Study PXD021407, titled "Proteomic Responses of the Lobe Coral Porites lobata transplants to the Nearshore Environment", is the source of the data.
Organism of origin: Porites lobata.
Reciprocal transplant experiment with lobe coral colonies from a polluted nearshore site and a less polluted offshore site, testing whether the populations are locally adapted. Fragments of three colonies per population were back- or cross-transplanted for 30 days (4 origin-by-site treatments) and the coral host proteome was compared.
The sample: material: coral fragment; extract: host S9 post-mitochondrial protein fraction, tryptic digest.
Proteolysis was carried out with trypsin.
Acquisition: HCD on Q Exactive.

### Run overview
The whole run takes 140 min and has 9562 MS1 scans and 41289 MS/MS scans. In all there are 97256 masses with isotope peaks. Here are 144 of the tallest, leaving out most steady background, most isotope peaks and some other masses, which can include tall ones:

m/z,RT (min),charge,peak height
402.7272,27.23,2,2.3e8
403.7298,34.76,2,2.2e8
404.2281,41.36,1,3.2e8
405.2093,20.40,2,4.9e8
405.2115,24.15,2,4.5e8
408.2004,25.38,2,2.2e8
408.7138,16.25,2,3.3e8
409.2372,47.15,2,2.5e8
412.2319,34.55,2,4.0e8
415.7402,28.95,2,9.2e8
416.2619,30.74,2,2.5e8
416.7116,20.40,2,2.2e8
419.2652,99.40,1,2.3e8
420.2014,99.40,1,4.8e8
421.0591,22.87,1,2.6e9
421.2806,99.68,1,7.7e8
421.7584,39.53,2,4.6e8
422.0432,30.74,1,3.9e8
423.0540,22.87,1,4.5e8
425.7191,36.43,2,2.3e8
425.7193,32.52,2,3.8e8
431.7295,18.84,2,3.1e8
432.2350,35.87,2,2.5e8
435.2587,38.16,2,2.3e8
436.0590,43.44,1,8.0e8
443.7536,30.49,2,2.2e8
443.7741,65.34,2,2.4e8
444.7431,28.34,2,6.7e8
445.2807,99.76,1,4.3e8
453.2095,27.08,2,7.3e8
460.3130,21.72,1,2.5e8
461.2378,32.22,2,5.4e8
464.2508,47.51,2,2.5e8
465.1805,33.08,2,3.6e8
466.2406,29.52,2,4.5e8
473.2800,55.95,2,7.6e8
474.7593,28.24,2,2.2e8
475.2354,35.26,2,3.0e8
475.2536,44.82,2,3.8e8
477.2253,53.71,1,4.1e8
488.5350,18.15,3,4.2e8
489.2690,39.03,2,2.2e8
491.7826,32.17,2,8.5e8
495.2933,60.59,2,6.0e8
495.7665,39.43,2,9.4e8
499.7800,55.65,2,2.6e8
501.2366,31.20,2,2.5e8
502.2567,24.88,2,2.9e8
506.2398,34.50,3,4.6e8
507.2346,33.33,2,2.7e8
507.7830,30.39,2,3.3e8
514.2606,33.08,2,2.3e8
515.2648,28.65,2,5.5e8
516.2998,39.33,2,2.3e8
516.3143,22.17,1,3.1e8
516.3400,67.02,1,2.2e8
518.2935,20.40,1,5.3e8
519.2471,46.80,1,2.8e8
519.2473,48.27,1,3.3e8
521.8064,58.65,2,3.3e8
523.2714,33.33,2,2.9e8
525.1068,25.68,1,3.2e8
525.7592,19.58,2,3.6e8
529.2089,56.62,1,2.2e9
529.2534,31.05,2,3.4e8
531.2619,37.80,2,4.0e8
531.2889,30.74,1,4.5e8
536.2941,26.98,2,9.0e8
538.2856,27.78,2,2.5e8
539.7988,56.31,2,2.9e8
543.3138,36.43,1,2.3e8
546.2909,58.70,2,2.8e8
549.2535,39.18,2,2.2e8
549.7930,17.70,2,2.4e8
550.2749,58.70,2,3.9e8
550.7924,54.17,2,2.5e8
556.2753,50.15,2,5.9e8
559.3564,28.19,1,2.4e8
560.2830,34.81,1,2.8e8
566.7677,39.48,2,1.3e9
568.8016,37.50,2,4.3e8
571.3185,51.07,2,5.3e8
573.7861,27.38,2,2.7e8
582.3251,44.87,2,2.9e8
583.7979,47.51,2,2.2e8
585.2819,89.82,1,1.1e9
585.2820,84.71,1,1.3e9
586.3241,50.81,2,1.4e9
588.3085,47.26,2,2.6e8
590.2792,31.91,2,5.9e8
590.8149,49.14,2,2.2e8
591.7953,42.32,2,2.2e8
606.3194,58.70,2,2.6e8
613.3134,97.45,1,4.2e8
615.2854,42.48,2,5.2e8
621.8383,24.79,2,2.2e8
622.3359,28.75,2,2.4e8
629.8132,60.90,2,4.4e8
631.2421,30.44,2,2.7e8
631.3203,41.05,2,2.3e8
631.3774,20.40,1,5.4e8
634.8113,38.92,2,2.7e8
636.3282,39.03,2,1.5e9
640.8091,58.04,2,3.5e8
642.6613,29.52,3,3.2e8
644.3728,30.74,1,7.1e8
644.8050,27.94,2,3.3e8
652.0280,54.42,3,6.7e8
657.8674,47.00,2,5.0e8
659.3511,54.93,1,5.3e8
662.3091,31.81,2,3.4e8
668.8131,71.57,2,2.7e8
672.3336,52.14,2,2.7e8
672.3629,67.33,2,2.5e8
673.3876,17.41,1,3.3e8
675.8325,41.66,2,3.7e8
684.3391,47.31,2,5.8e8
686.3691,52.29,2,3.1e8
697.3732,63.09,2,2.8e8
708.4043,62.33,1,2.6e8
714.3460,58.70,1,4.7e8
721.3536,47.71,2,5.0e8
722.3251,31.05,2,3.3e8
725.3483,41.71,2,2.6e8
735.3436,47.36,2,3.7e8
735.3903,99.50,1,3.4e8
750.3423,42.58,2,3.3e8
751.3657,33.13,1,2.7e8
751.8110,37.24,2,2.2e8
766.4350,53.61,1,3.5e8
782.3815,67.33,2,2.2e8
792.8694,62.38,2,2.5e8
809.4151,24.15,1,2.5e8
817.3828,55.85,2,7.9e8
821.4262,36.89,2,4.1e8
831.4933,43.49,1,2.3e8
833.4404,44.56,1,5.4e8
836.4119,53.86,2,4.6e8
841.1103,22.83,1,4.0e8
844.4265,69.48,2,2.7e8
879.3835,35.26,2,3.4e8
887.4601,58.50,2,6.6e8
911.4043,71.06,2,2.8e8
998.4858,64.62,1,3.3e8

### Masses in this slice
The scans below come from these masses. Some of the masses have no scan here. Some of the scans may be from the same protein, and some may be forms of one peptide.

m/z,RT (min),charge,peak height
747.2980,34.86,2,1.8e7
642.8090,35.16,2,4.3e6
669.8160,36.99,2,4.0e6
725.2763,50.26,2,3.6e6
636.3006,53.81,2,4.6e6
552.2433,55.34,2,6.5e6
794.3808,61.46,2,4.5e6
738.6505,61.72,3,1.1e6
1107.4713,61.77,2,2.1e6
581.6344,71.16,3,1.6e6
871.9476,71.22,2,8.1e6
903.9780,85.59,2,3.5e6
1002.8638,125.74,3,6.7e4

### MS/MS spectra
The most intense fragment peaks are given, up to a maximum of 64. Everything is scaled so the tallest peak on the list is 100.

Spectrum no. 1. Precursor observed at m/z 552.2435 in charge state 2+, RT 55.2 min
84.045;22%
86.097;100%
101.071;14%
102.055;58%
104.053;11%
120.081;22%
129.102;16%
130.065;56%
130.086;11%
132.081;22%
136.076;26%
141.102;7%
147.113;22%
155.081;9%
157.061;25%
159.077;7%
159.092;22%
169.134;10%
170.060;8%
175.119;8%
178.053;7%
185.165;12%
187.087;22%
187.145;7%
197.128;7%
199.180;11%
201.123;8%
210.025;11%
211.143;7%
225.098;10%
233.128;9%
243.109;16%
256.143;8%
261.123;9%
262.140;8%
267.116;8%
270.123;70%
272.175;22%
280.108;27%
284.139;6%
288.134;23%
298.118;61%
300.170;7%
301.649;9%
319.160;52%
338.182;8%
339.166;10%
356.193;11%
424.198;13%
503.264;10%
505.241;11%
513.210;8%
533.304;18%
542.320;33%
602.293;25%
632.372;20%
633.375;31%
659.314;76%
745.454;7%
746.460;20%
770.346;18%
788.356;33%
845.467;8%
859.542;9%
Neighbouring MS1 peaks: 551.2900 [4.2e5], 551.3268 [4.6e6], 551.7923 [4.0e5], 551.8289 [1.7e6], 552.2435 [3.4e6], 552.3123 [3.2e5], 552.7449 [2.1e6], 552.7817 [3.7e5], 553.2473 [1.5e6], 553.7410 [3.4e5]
Peak identities: 147.113 -> y1 | 262.140 -> y2 | 319.160 -> y3 | 505.241 -> y4 | 602.293 -> y5 | 301.649 -> y5^2 | 659.314 -> y6 | 788.356 -> y7 | 129.102 -> y1-H2O | 130.086 -> y1-NH3 | 770.346 -> y7-H2O | 298.118 -> b2-H2O | 102.055 -> a1 | 288.134 -> a2 | 84.045 -> imm(E-H2O) | 159.092 -> imm(W)
First choice: EWEGPWGDK [99%]
Protein: Uncharacterized protein (PLOB_00041362, A0ABN8PFT9)

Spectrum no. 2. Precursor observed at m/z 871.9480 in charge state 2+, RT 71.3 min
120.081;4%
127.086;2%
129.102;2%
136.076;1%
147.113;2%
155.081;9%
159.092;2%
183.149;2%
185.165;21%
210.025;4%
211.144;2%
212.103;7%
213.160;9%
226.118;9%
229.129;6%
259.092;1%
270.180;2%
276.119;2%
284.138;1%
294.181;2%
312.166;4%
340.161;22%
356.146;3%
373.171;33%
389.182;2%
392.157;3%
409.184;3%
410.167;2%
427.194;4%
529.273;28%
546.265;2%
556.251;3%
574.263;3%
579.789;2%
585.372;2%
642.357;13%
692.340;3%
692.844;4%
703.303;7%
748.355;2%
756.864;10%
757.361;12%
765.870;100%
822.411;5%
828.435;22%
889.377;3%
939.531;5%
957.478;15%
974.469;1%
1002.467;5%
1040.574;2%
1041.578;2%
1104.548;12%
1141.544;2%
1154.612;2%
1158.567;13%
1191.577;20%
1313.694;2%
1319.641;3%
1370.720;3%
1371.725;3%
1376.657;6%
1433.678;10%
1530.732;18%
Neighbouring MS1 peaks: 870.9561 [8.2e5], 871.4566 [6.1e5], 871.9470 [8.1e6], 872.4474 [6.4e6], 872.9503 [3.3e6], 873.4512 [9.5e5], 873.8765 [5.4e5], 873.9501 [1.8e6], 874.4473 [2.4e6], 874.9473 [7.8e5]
Peak identities: 276.119 -> y2 | 373.171 -> y3 | 529.273 -> y4 | 642.357 -> y5 | 828.435 -> y6 | 957.478 -> y7 | 1104.548 -> y8 | 1191.577 -> y9 | 1319.641 -> y10 | 1376.657 -> y11 | 1433.678 -> y12 | 1530.732 -> y13 | 765.870 -> y13^2 | 822.411 -> y14^2 | 213.160 -> b2 | 1370.720 -> b12 | 259.092 -> y2-NH3 | 356.146 -> y3-NH3 | 756.864 -> y13-H2O^2 | 757.361 -> y13-NH3^2 | 185.165 -> a2 | 127.086 -> int PG-CO | 155.081 -> int PG | 183.149 -> int LP-CO | 211.144 -> int LP | 212.103 -> int PGG | 226.118 -> int PQ | 340.161 -> int PGGQ | 427.194 -> int PGGQS | 574.263 -> int PGGQSF | 120.081 -> imm(F) | 159.092 -> imm(W) | 1371.725 -> b12 iso1
First choice: VLPGGQSFEWLRPQE [99%]
Protein: Uncharacterized protein (PLOB_00041362, A0ABN8PFT9)

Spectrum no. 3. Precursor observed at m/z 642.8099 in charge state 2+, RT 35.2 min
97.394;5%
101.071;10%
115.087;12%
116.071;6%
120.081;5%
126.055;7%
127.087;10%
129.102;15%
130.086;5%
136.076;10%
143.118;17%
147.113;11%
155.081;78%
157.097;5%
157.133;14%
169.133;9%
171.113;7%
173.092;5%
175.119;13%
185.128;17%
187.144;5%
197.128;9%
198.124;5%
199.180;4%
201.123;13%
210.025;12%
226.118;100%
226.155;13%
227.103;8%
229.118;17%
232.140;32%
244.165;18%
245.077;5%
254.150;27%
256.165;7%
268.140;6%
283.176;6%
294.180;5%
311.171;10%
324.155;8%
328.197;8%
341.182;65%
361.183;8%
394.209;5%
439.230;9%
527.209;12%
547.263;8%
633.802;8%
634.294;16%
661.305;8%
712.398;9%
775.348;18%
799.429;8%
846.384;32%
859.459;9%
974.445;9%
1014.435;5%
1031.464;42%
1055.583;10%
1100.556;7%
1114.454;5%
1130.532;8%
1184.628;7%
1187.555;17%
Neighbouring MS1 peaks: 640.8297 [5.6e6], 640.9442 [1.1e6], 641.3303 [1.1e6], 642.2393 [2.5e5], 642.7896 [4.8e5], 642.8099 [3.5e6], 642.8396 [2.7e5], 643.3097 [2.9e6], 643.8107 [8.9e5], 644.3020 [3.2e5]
Peak identities: 175.119 -> y1 | 232.140 -> y2 | 361.183 -> y3 | 547.263 -> y4 | 661.305 -> y5 | 775.348 -> y6 | 846.384 -> y7 | 974.445 -> y8 | 1031.464 -> y9 | 1130.532 -> y10 | 1187.555 -> y11 | 155.081 -> b2 | 254.150 -> b3 | 311.171 -> b4 | 439.230 -> b5 | 1014.435 -> y9-NH3 | 127.087 -> a2 | 226.155 -> a3 | 283.176 -> a4 | 633.802 -> precursor-H2O^2 | 634.294 -> precursor-NH3^2 | 129.102 -> int GV-CO | 157.097 -> int GV | 101.071 -> imm(Q)
First choice: PGVGQANNWEGR [99%]
Protein: Uncharacterized protein (PLOB_00041362, A0ABN8PFT9)

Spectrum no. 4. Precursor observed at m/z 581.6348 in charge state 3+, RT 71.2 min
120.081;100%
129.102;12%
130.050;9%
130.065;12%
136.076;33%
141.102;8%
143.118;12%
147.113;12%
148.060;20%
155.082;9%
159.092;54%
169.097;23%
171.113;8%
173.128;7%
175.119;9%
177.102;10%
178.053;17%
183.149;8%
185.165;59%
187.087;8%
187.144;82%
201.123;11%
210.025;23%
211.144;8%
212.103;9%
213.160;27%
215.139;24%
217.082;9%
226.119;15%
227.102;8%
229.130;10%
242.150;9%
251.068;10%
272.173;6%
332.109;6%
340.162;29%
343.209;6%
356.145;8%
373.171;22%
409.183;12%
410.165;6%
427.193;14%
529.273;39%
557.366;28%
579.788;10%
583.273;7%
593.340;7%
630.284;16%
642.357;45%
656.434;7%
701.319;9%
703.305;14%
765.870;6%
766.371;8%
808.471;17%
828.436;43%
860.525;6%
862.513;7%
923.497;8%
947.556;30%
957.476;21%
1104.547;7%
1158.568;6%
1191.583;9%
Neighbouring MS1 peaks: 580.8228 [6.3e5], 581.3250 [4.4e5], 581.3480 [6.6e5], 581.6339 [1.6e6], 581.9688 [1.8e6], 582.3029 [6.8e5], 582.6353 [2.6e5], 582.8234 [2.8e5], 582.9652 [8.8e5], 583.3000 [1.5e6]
The same neutral mass as scan 2, at another charge and at about the same time. Shared peaks include that scan's y3, y4, y5, y6, y7, y8, y9 and y13^2.
Peak identities: 148.060 -> y1 | 373.171 -> y3 | 529.273 -> y4 | 642.357 -> y5 | 828.436 -> y6 | 957.476 -> y7 | 1104.547 -> y8 | 1191.583 -> y9 | 765.870 -> y13^2 | 213.160 -> b2 | 130.050 -> y1-H2O | 356.145 -> y3-NH3 | 185.165 -> a2 | 155.082 -> int PG | 183.149 -> int LP-CO | 211.144 -> int LP | 212.103 -> int PGG | 226.119 -> int PQ | 340.162 -> int PGGQ | 427.193 -> int PGGQS | 120.081 -> imm(F) | 159.092 -> imm(W) | 766.371 -> y13^2 iso1
First choice: VLPGGQSFEWLRPQE [99%]
Protein: Uncharacterized protein (PLOB_00041362, A0ABN8PFT9)

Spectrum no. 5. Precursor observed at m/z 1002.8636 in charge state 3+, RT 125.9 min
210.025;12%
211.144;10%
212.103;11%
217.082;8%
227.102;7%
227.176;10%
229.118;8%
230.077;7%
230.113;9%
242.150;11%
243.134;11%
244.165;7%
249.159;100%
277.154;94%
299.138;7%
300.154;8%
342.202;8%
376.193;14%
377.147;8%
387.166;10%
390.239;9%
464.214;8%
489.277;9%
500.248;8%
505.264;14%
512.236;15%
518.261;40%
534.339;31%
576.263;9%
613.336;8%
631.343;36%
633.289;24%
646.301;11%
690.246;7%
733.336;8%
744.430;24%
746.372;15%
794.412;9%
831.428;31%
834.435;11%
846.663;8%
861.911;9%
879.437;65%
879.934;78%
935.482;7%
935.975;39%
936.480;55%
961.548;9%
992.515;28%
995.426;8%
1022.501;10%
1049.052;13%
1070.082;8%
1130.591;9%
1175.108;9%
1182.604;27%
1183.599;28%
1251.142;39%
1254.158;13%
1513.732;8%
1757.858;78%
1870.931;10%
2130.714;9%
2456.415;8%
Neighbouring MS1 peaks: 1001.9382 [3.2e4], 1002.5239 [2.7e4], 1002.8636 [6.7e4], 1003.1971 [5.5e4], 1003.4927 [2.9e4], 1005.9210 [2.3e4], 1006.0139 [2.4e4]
Peak identities: 534.339 -> y4 | 834.435 -> y7 | 1182.604 -> y10 | 1757.858 -> y15 | 879.437 -> y15^2 | 1870.931 -> y16 | 935.975 -> y16^2 | 992.515 -> y17^2 | 1049.052 -> y18^2 | 1130.591 -> y19^2 | 1251.142 -> y22^2 | 277.154 -> b2 | 390.239 -> b3 | 505.264 -> b4 | 746.372 -> b7 | 249.159 -> a2 | 211.144 -> int IP | 212.103 -> int PN | 227.102 -> int EP | 227.176 -> int LL | 229.118 -> int LD | 300.154 -> int PTT | 342.202 -> int LLD | 518.261 -> int PGSYL | 576.263 -> int PTTFE | 631.343 -> int PGSYLI | 879.934 -> y15^2 iso1 | 936.480 -> y16^2 iso1 | 1183.599 -> y10 iso1
First choice: YLLDPGSYLIIPTTFEPNHQGDFIVR picked at isotope +1 [90%]
Protein: Uncharacterized protein (PLOB_00041362, A0ABN8PFT9)

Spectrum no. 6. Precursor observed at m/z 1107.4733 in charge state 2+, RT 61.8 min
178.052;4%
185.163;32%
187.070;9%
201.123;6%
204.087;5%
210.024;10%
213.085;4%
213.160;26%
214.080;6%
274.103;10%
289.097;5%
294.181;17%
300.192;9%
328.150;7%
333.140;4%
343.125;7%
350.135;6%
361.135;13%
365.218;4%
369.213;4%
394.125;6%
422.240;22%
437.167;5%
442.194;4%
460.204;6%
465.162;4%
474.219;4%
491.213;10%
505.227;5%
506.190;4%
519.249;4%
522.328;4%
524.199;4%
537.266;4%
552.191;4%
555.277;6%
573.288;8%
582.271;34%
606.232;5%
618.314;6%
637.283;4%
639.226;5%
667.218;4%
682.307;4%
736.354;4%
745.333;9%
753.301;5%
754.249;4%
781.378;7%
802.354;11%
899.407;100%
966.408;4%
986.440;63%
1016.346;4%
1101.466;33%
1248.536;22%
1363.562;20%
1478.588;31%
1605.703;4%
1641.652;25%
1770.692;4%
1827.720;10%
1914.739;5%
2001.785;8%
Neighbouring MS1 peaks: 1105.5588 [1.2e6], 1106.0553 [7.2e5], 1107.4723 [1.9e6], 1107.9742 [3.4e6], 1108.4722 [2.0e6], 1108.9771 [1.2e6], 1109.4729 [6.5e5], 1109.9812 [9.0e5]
Peak identities: 294.181 -> y2 | 365.218 -> y3 | 422.240 -> y4 | 582.271 -> y5 | 745.333 -> y6 | 802.354 -> y7 | 899.407 -> y8 | 986.440 -> y9 | 1101.466 -> y10 | 1248.536 -> y11 | 1363.562 -> y12 | 1478.588 -> y13 | 1641.652 -> y14 | 1770.692 -> y15 | 1827.720 -> y16 | 1914.739 -> y17 | 2001.785 -> y18 | 213.160 -> b2 | 300.192 -> b3 | 573.288 -> b6 | 736.354 -> b7 | 966.408 -> b9 | 369.213 -> b4-H2O | 555.277 -> b6-H2O | 185.163 -> a2 | 187.070 -> int GE | 201.123 -> int LS | 274.103 -> int SGE | 289.097 -> int C[Carbamidomethyl]GA | 350.135 -> int GEY | 361.135 -> int SSGE | 394.125 -> int YDD | 437.167 -> int SGEY | 465.162 -> int GEYD | 606.232 -> int PGYC[Carbamidomethyl]GA
First choice: VLSSGEYDDFDSPGYC[Carbamidomethyl]GAFK [99%]
Protein: Uncharacterized protein (PLOB_00041362, A0ABN8PFT9)

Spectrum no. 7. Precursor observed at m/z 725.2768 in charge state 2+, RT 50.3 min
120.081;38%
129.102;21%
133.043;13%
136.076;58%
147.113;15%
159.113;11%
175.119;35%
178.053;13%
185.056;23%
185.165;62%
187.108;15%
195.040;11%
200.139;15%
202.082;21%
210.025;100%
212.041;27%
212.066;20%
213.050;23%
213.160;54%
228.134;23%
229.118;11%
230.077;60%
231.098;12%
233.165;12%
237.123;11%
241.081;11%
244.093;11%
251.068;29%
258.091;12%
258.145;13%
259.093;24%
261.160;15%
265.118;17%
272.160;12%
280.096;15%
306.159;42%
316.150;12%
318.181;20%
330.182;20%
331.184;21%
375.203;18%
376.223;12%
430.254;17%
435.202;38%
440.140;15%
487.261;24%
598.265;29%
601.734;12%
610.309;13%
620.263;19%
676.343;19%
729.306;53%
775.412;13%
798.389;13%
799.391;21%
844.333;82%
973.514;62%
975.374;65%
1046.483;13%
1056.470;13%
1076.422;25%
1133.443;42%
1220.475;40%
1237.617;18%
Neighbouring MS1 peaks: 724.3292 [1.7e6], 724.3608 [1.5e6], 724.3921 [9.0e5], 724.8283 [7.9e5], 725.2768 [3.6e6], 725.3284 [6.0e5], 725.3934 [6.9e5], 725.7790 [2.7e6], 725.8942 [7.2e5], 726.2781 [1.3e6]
Peak identities: 175.119 -> y1 | 306.159 -> y2 | 435.202 -> y3 | 729.306 -> y5 | 844.333 -> y6 | 975.374 -> y7 | 1076.422 -> y8 | 1133.443 -> y9 | 1220.475 -> y10 | 230.077 -> b2 | 601.734 -> y10-H2O^2 | 212.066 -> b2-H2O | 213.050 -> b2-NH3 | 202.082 -> a2 | 120.081 -> imm(F)
First choice: DNSGTMDM[Oxidation]FEMR [75%]; DNSGTMDMFEM[Oxidation]R [25%]
Protein: Uncharacterized protein (PLOB_00041362, A0ABN8PFT9)

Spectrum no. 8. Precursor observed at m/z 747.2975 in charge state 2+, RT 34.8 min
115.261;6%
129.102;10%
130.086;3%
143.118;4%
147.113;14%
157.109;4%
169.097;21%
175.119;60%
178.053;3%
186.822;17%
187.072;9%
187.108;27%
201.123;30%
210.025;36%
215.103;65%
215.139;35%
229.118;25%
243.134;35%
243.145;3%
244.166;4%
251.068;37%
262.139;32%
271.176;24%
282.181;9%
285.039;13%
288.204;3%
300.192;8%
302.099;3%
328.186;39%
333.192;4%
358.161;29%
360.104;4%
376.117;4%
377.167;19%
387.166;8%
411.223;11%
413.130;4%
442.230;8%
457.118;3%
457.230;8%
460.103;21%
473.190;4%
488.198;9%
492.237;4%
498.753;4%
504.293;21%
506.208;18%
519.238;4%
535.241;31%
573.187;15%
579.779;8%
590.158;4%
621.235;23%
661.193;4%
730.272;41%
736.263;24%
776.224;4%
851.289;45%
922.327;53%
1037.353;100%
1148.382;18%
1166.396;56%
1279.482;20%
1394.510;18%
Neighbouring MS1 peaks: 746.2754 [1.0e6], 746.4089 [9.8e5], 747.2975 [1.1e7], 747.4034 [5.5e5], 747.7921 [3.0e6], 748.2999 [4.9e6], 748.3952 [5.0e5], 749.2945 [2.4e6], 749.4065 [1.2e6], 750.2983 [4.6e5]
Peak identities: 147.113 -> y1 | 262.139 -> y2 | 377.167 -> y3 | 506.208 -> y4 | 621.235 -> y5 | 736.263 -> y6 | 851.289 -> y7 | 922.327 -> y8 | 1037.353 -> y9 | 1166.396 -> y10 | 1279.482 -> y11 | 1394.510 -> y12 | 215.103 -> b2 | 328.186 -> b3 | 457.230 -> b4 | 129.102 -> y1-H2O | 130.086 -> y1-NH3 | 488.198 -> y4-H2O | 1148.382 -> y10-H2O | 187.108 -> a2 | 300.192 -> a3 | 187.072 -> int DA | 201.123 -> int DL-CO | 215.139 -> int LE-CO | 229.118 -> int DL | 243.134 -> int LE | 302.099 -> int DAD | 358.161 -> int DLE | 360.104 -> int DDE | 473.190 -> int DLED
First choice: VDLEDADDDEDDK [90%]
Protein: Uncharacterized protein (PLOB_00041362, A0ABN8PFT9)

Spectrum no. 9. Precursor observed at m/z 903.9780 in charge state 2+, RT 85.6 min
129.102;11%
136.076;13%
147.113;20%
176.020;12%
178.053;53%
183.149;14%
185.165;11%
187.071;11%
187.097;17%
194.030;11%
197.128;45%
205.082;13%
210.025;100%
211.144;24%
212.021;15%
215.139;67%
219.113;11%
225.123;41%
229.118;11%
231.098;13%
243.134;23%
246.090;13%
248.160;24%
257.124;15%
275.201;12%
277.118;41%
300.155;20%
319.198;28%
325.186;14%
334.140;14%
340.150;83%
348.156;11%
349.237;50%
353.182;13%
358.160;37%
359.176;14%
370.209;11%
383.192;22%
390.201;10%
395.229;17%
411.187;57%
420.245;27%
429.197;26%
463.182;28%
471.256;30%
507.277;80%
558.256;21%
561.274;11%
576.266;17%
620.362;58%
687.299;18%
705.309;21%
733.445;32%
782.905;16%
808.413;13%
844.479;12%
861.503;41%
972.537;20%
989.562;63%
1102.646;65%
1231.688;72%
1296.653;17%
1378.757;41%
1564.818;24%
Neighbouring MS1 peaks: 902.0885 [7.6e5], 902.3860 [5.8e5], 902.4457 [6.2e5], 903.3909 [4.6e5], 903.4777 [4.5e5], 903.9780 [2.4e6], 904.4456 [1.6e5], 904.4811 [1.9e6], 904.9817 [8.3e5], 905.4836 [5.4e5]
Peak identities: 147.113 -> y1 | 248.160 -> y2 | 319.198 -> y3 | 420.245 -> y4 | 507.277 -> y5 | 620.362 -> y6 | 733.445 -> y7 | 861.503 -> y8 | 989.562 -> y9 | 1102.646 -> y10 | 1231.688 -> y11 | 1378.757 -> y12 | 1564.818 -> y14 | 243.134 -> b2 | 358.160 -> b3 | 429.197 -> b4 | 576.266 -> b5 | 705.309 -> b6 | 129.102 -> y1-H2O | 844.479 -> y8-NH3 | 972.537 -> y9-NH3 | 225.123 -> b2-H2O | 340.150 -> b3-H2O | 411.187 -> b4-H2O | 558.256 -> b5-H2O | 687.299 -> b6-H2O | 215.139 -> a2 | 187.071 -> int DA | 219.113 -> int AF | 229.118 -> int ID | 257.124 -> int QQ | 277.118 -> int FE | 300.155 -> int IDA | 334.140 -> int DAF | 348.156 -> int AFE | 370.209 -> int LQQ | 390.201 -> int FEL | 463.182 -> int DAFE
First choice: EIDAFELQQILSTATK [99%]
Protein: Uncharacterized protein (PLOB_00041362, A0ABN8PFT9)

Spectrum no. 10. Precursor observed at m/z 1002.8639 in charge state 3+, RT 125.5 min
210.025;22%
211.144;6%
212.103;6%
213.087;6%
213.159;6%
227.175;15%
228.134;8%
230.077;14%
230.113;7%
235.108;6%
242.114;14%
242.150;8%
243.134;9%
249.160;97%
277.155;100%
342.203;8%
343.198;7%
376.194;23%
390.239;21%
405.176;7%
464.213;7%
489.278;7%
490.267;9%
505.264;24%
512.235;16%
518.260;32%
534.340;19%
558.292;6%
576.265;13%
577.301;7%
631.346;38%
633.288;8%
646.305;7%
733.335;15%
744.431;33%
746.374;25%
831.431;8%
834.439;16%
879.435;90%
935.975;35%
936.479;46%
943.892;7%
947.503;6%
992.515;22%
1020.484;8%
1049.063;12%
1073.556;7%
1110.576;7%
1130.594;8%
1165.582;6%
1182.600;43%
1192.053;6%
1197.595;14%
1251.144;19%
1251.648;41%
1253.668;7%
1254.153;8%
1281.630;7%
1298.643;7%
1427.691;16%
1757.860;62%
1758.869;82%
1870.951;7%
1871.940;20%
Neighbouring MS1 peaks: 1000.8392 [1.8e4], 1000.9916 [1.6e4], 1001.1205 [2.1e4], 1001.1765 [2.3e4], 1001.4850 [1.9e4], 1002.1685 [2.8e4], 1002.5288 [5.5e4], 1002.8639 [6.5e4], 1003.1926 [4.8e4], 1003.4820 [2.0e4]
Peak identities: 534.340 -> y4 | 834.439 -> y7 | 1182.600 -> y10 | 1757.860 -> y15 | 879.435 -> y15^2 | 1870.951 -> y16 | 935.975 -> y16^2 | 992.515 -> y17^2 | 1049.063 -> y18^2 | 1130.594 -> y19^2 | 1251.144 -> y22^2 | 277.155 -> b2 | 390.239 -> b3 | 505.264 -> b4 | 746.374 -> b7 | 1165.582 -> y10-NH3 | 249.160 -> a2 | 211.144 -> int IP | 212.103 -> int PN | 213.087 -> int DP | 213.159 -> int IV | 227.175 -> int LL | 242.114 -> int PGS | 342.203 -> int LLD | 405.176 -> int PGSY | 518.260 -> int PGSYL | 576.265 -> int PTTFE | 631.346 -> int PGSYLI | 936.479 -> y16^2 iso1 | 1251.648 -> y22^2 iso1 | 1758.869 -> y15 iso1 | 1871.940 -> y16 iso1
First choice: YLLDPGSYLIIPTTFEPNHQGDFIVR picked at isotope +1 [90%]
Protein: Uncharacterized protein (PLOB_00041362, A0ABN8PFT9)

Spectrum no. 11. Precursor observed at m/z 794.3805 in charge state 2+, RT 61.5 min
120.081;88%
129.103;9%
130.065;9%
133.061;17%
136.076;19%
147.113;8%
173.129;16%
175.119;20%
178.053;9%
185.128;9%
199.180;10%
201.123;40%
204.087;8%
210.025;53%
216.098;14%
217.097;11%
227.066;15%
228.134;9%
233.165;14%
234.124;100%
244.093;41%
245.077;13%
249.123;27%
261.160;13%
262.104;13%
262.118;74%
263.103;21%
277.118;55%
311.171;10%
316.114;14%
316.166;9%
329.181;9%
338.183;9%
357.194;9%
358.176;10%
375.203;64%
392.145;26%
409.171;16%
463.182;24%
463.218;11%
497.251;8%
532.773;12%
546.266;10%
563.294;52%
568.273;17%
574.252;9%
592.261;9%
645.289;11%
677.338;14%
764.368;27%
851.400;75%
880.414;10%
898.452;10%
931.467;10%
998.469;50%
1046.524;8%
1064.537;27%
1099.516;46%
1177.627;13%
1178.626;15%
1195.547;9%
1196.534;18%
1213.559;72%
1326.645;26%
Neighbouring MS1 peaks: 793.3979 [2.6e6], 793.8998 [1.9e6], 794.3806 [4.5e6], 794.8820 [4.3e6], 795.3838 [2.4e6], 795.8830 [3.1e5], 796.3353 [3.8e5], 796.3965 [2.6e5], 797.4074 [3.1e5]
Peak identities: 175.119 -> y1 | 338.183 -> y2 | 563.294 -> y4 | 677.338 -> y5 | 764.368 -> y6 | 851.400 -> y7 | 998.469 -> y8 | 1099.516 -> y9 | 1213.559 -> y10 | 1326.645 -> y11 | 262.118 -> b2 | 375.203 -> b3 | 546.266 -> y4-NH3 | 1195.547 -> y10-H2O | 1196.534 -> y10-NH3 | 357.194 -> b3-H2O | 358.176 -> b3-NH3 | 234.124 -> a2 | 216.098 -> int NT | 228.134 -> int LN | 233.165 -> int FL-CO | 249.123 -> int TF | 261.160 -> int FL | 311.171 -> int LNT-H2O | 329.181 -> int LNT | 120.081 -> imm(F) | 136.076 -> imm(Y)
First choice: NFLNTFSSNPQYR [99%]
Protein: Uncharacterized protein (PLOB_00041362, A0ABN8PFT9)

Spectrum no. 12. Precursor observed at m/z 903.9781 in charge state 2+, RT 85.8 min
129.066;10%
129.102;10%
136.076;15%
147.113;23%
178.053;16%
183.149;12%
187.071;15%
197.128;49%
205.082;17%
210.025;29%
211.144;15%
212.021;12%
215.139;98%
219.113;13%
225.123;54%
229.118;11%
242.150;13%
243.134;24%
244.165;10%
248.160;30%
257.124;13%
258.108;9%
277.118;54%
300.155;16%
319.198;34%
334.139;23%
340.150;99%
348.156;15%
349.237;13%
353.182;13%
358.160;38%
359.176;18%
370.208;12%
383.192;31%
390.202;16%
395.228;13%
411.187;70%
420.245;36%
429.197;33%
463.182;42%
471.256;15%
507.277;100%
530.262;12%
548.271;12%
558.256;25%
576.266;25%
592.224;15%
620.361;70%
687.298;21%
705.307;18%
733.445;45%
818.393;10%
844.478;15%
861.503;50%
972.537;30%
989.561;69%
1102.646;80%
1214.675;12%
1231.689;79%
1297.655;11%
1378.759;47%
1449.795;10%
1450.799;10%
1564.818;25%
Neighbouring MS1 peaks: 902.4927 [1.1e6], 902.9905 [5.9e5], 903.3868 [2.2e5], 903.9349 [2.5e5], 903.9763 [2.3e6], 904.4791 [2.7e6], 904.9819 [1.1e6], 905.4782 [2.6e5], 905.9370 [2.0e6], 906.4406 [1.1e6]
The same precursor as scan 9 and at about the same time. Recurring here: scan 9's y6, y7, y8, y9, y10, y11, y12 and y14.
Peak identities: 147.113 -> y1 | 248.160 -> y2 | 319.198 -> y3 | 420.245 -> y4 | 507.277 -> y5 | 620.361 -> y6 | 733.445 -> y7 | 861.503 -> y8 | 989.561 -> y9 | 1102.646 -> y10 | 1231.689 -> y11 | 1378.759 -> y12 | 1449.795 -> y13 | 1564.818 -> y14 | 243.134 -> b2 | 358.160 -> b3 | 429.197 -> b4 | 576.266 -> b5 | 705.307 -> b6 | 818.393 -> b7 | 129.102 -> y1-H2O | 844.478 -> y8-NH3 | 972.537 -> y9-NH3 | 225.123 -> b2-H2O | 340.150 -> b3-H2O | 411.187 -> b4-H2O | 558.256 -> b5-H2O | 687.298 -> b6-H2O | 215.139 -> a2 | 548.271 -> a5 | 187.071 -> int DA | 219.113 -> int AF | 229.118 -> int ID | 242.150 -> int LQ | 257.124 -> int QQ | 277.118 -> int FE | 300.155 -> int IDA | 334.139 -> int DAF | 348.156 -> int AFE | 370.208 -> int LQQ | 390.202 -> int FEL | 463.182 -> int DAFE | 1450.799 -> y13 iso1
First choice: EIDAFELQQILSTATK [99%]
Protein: Uncharacterized protein (PLOB_00041362, A0ABN8PFT9)

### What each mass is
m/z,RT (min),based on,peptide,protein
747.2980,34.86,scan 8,VDLEDADDDEDDK,Uncharacterized protein (A0ABN8PFT9)
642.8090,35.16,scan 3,PGVGQANNWEGR,Uncharacterized protein (A0ABN8PFT9)
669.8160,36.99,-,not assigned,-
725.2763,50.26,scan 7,DNSGTMDM[Oxidation]FEMR (site uncertain),Uncharacterized protein (A0ABN8PFT9)
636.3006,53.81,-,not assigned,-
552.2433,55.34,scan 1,EWEGPWGDK,Uncharacterized protein (A0ABN8PFT9)
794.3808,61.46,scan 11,NFLNTFSSNPQYR,Uncharacterized protein (A0ABN8PFT9)
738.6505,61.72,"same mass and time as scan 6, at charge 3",VLSSGEYDDFDSPGYC[Carbamidomethyl]GAFK,Uncharacterized protein (A0ABN8PFT9)
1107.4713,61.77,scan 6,VLSSGEYDDFDSPGYC[Carbamidomethyl]GAFK,Uncharacterized protein (A0ABN8PFT9)
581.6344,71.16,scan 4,VLPGGQSFEWLRPQE,Uncharacterized protein (A0ABN8PFT9)
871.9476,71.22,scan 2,VLPGGQSFEWLRPQE,Uncharacterized protein (A0ABN8PFT9)
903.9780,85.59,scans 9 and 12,EIDAFELQQILSTATK,Uncharacterized protein (A0ABN8PFT9)
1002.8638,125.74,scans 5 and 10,YLLDPGSYLIIPTTFEPNHQGDFIVR picked at isotope +1,Uncharacterized protein (A0ABN8PFT9)

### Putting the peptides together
- Scans 1, 2, 3, 4, 5, 6, 7, 8, 9, 10, 11 and 12: 9 peptides of Uncharacterized protein (PLOB_00041362, A0ABN8PFT9). These scans cover residues 40-54, 104-123, 284-292, 343-354, 371-396, 466-491, 547-562 and 615-626 of its 698 residues.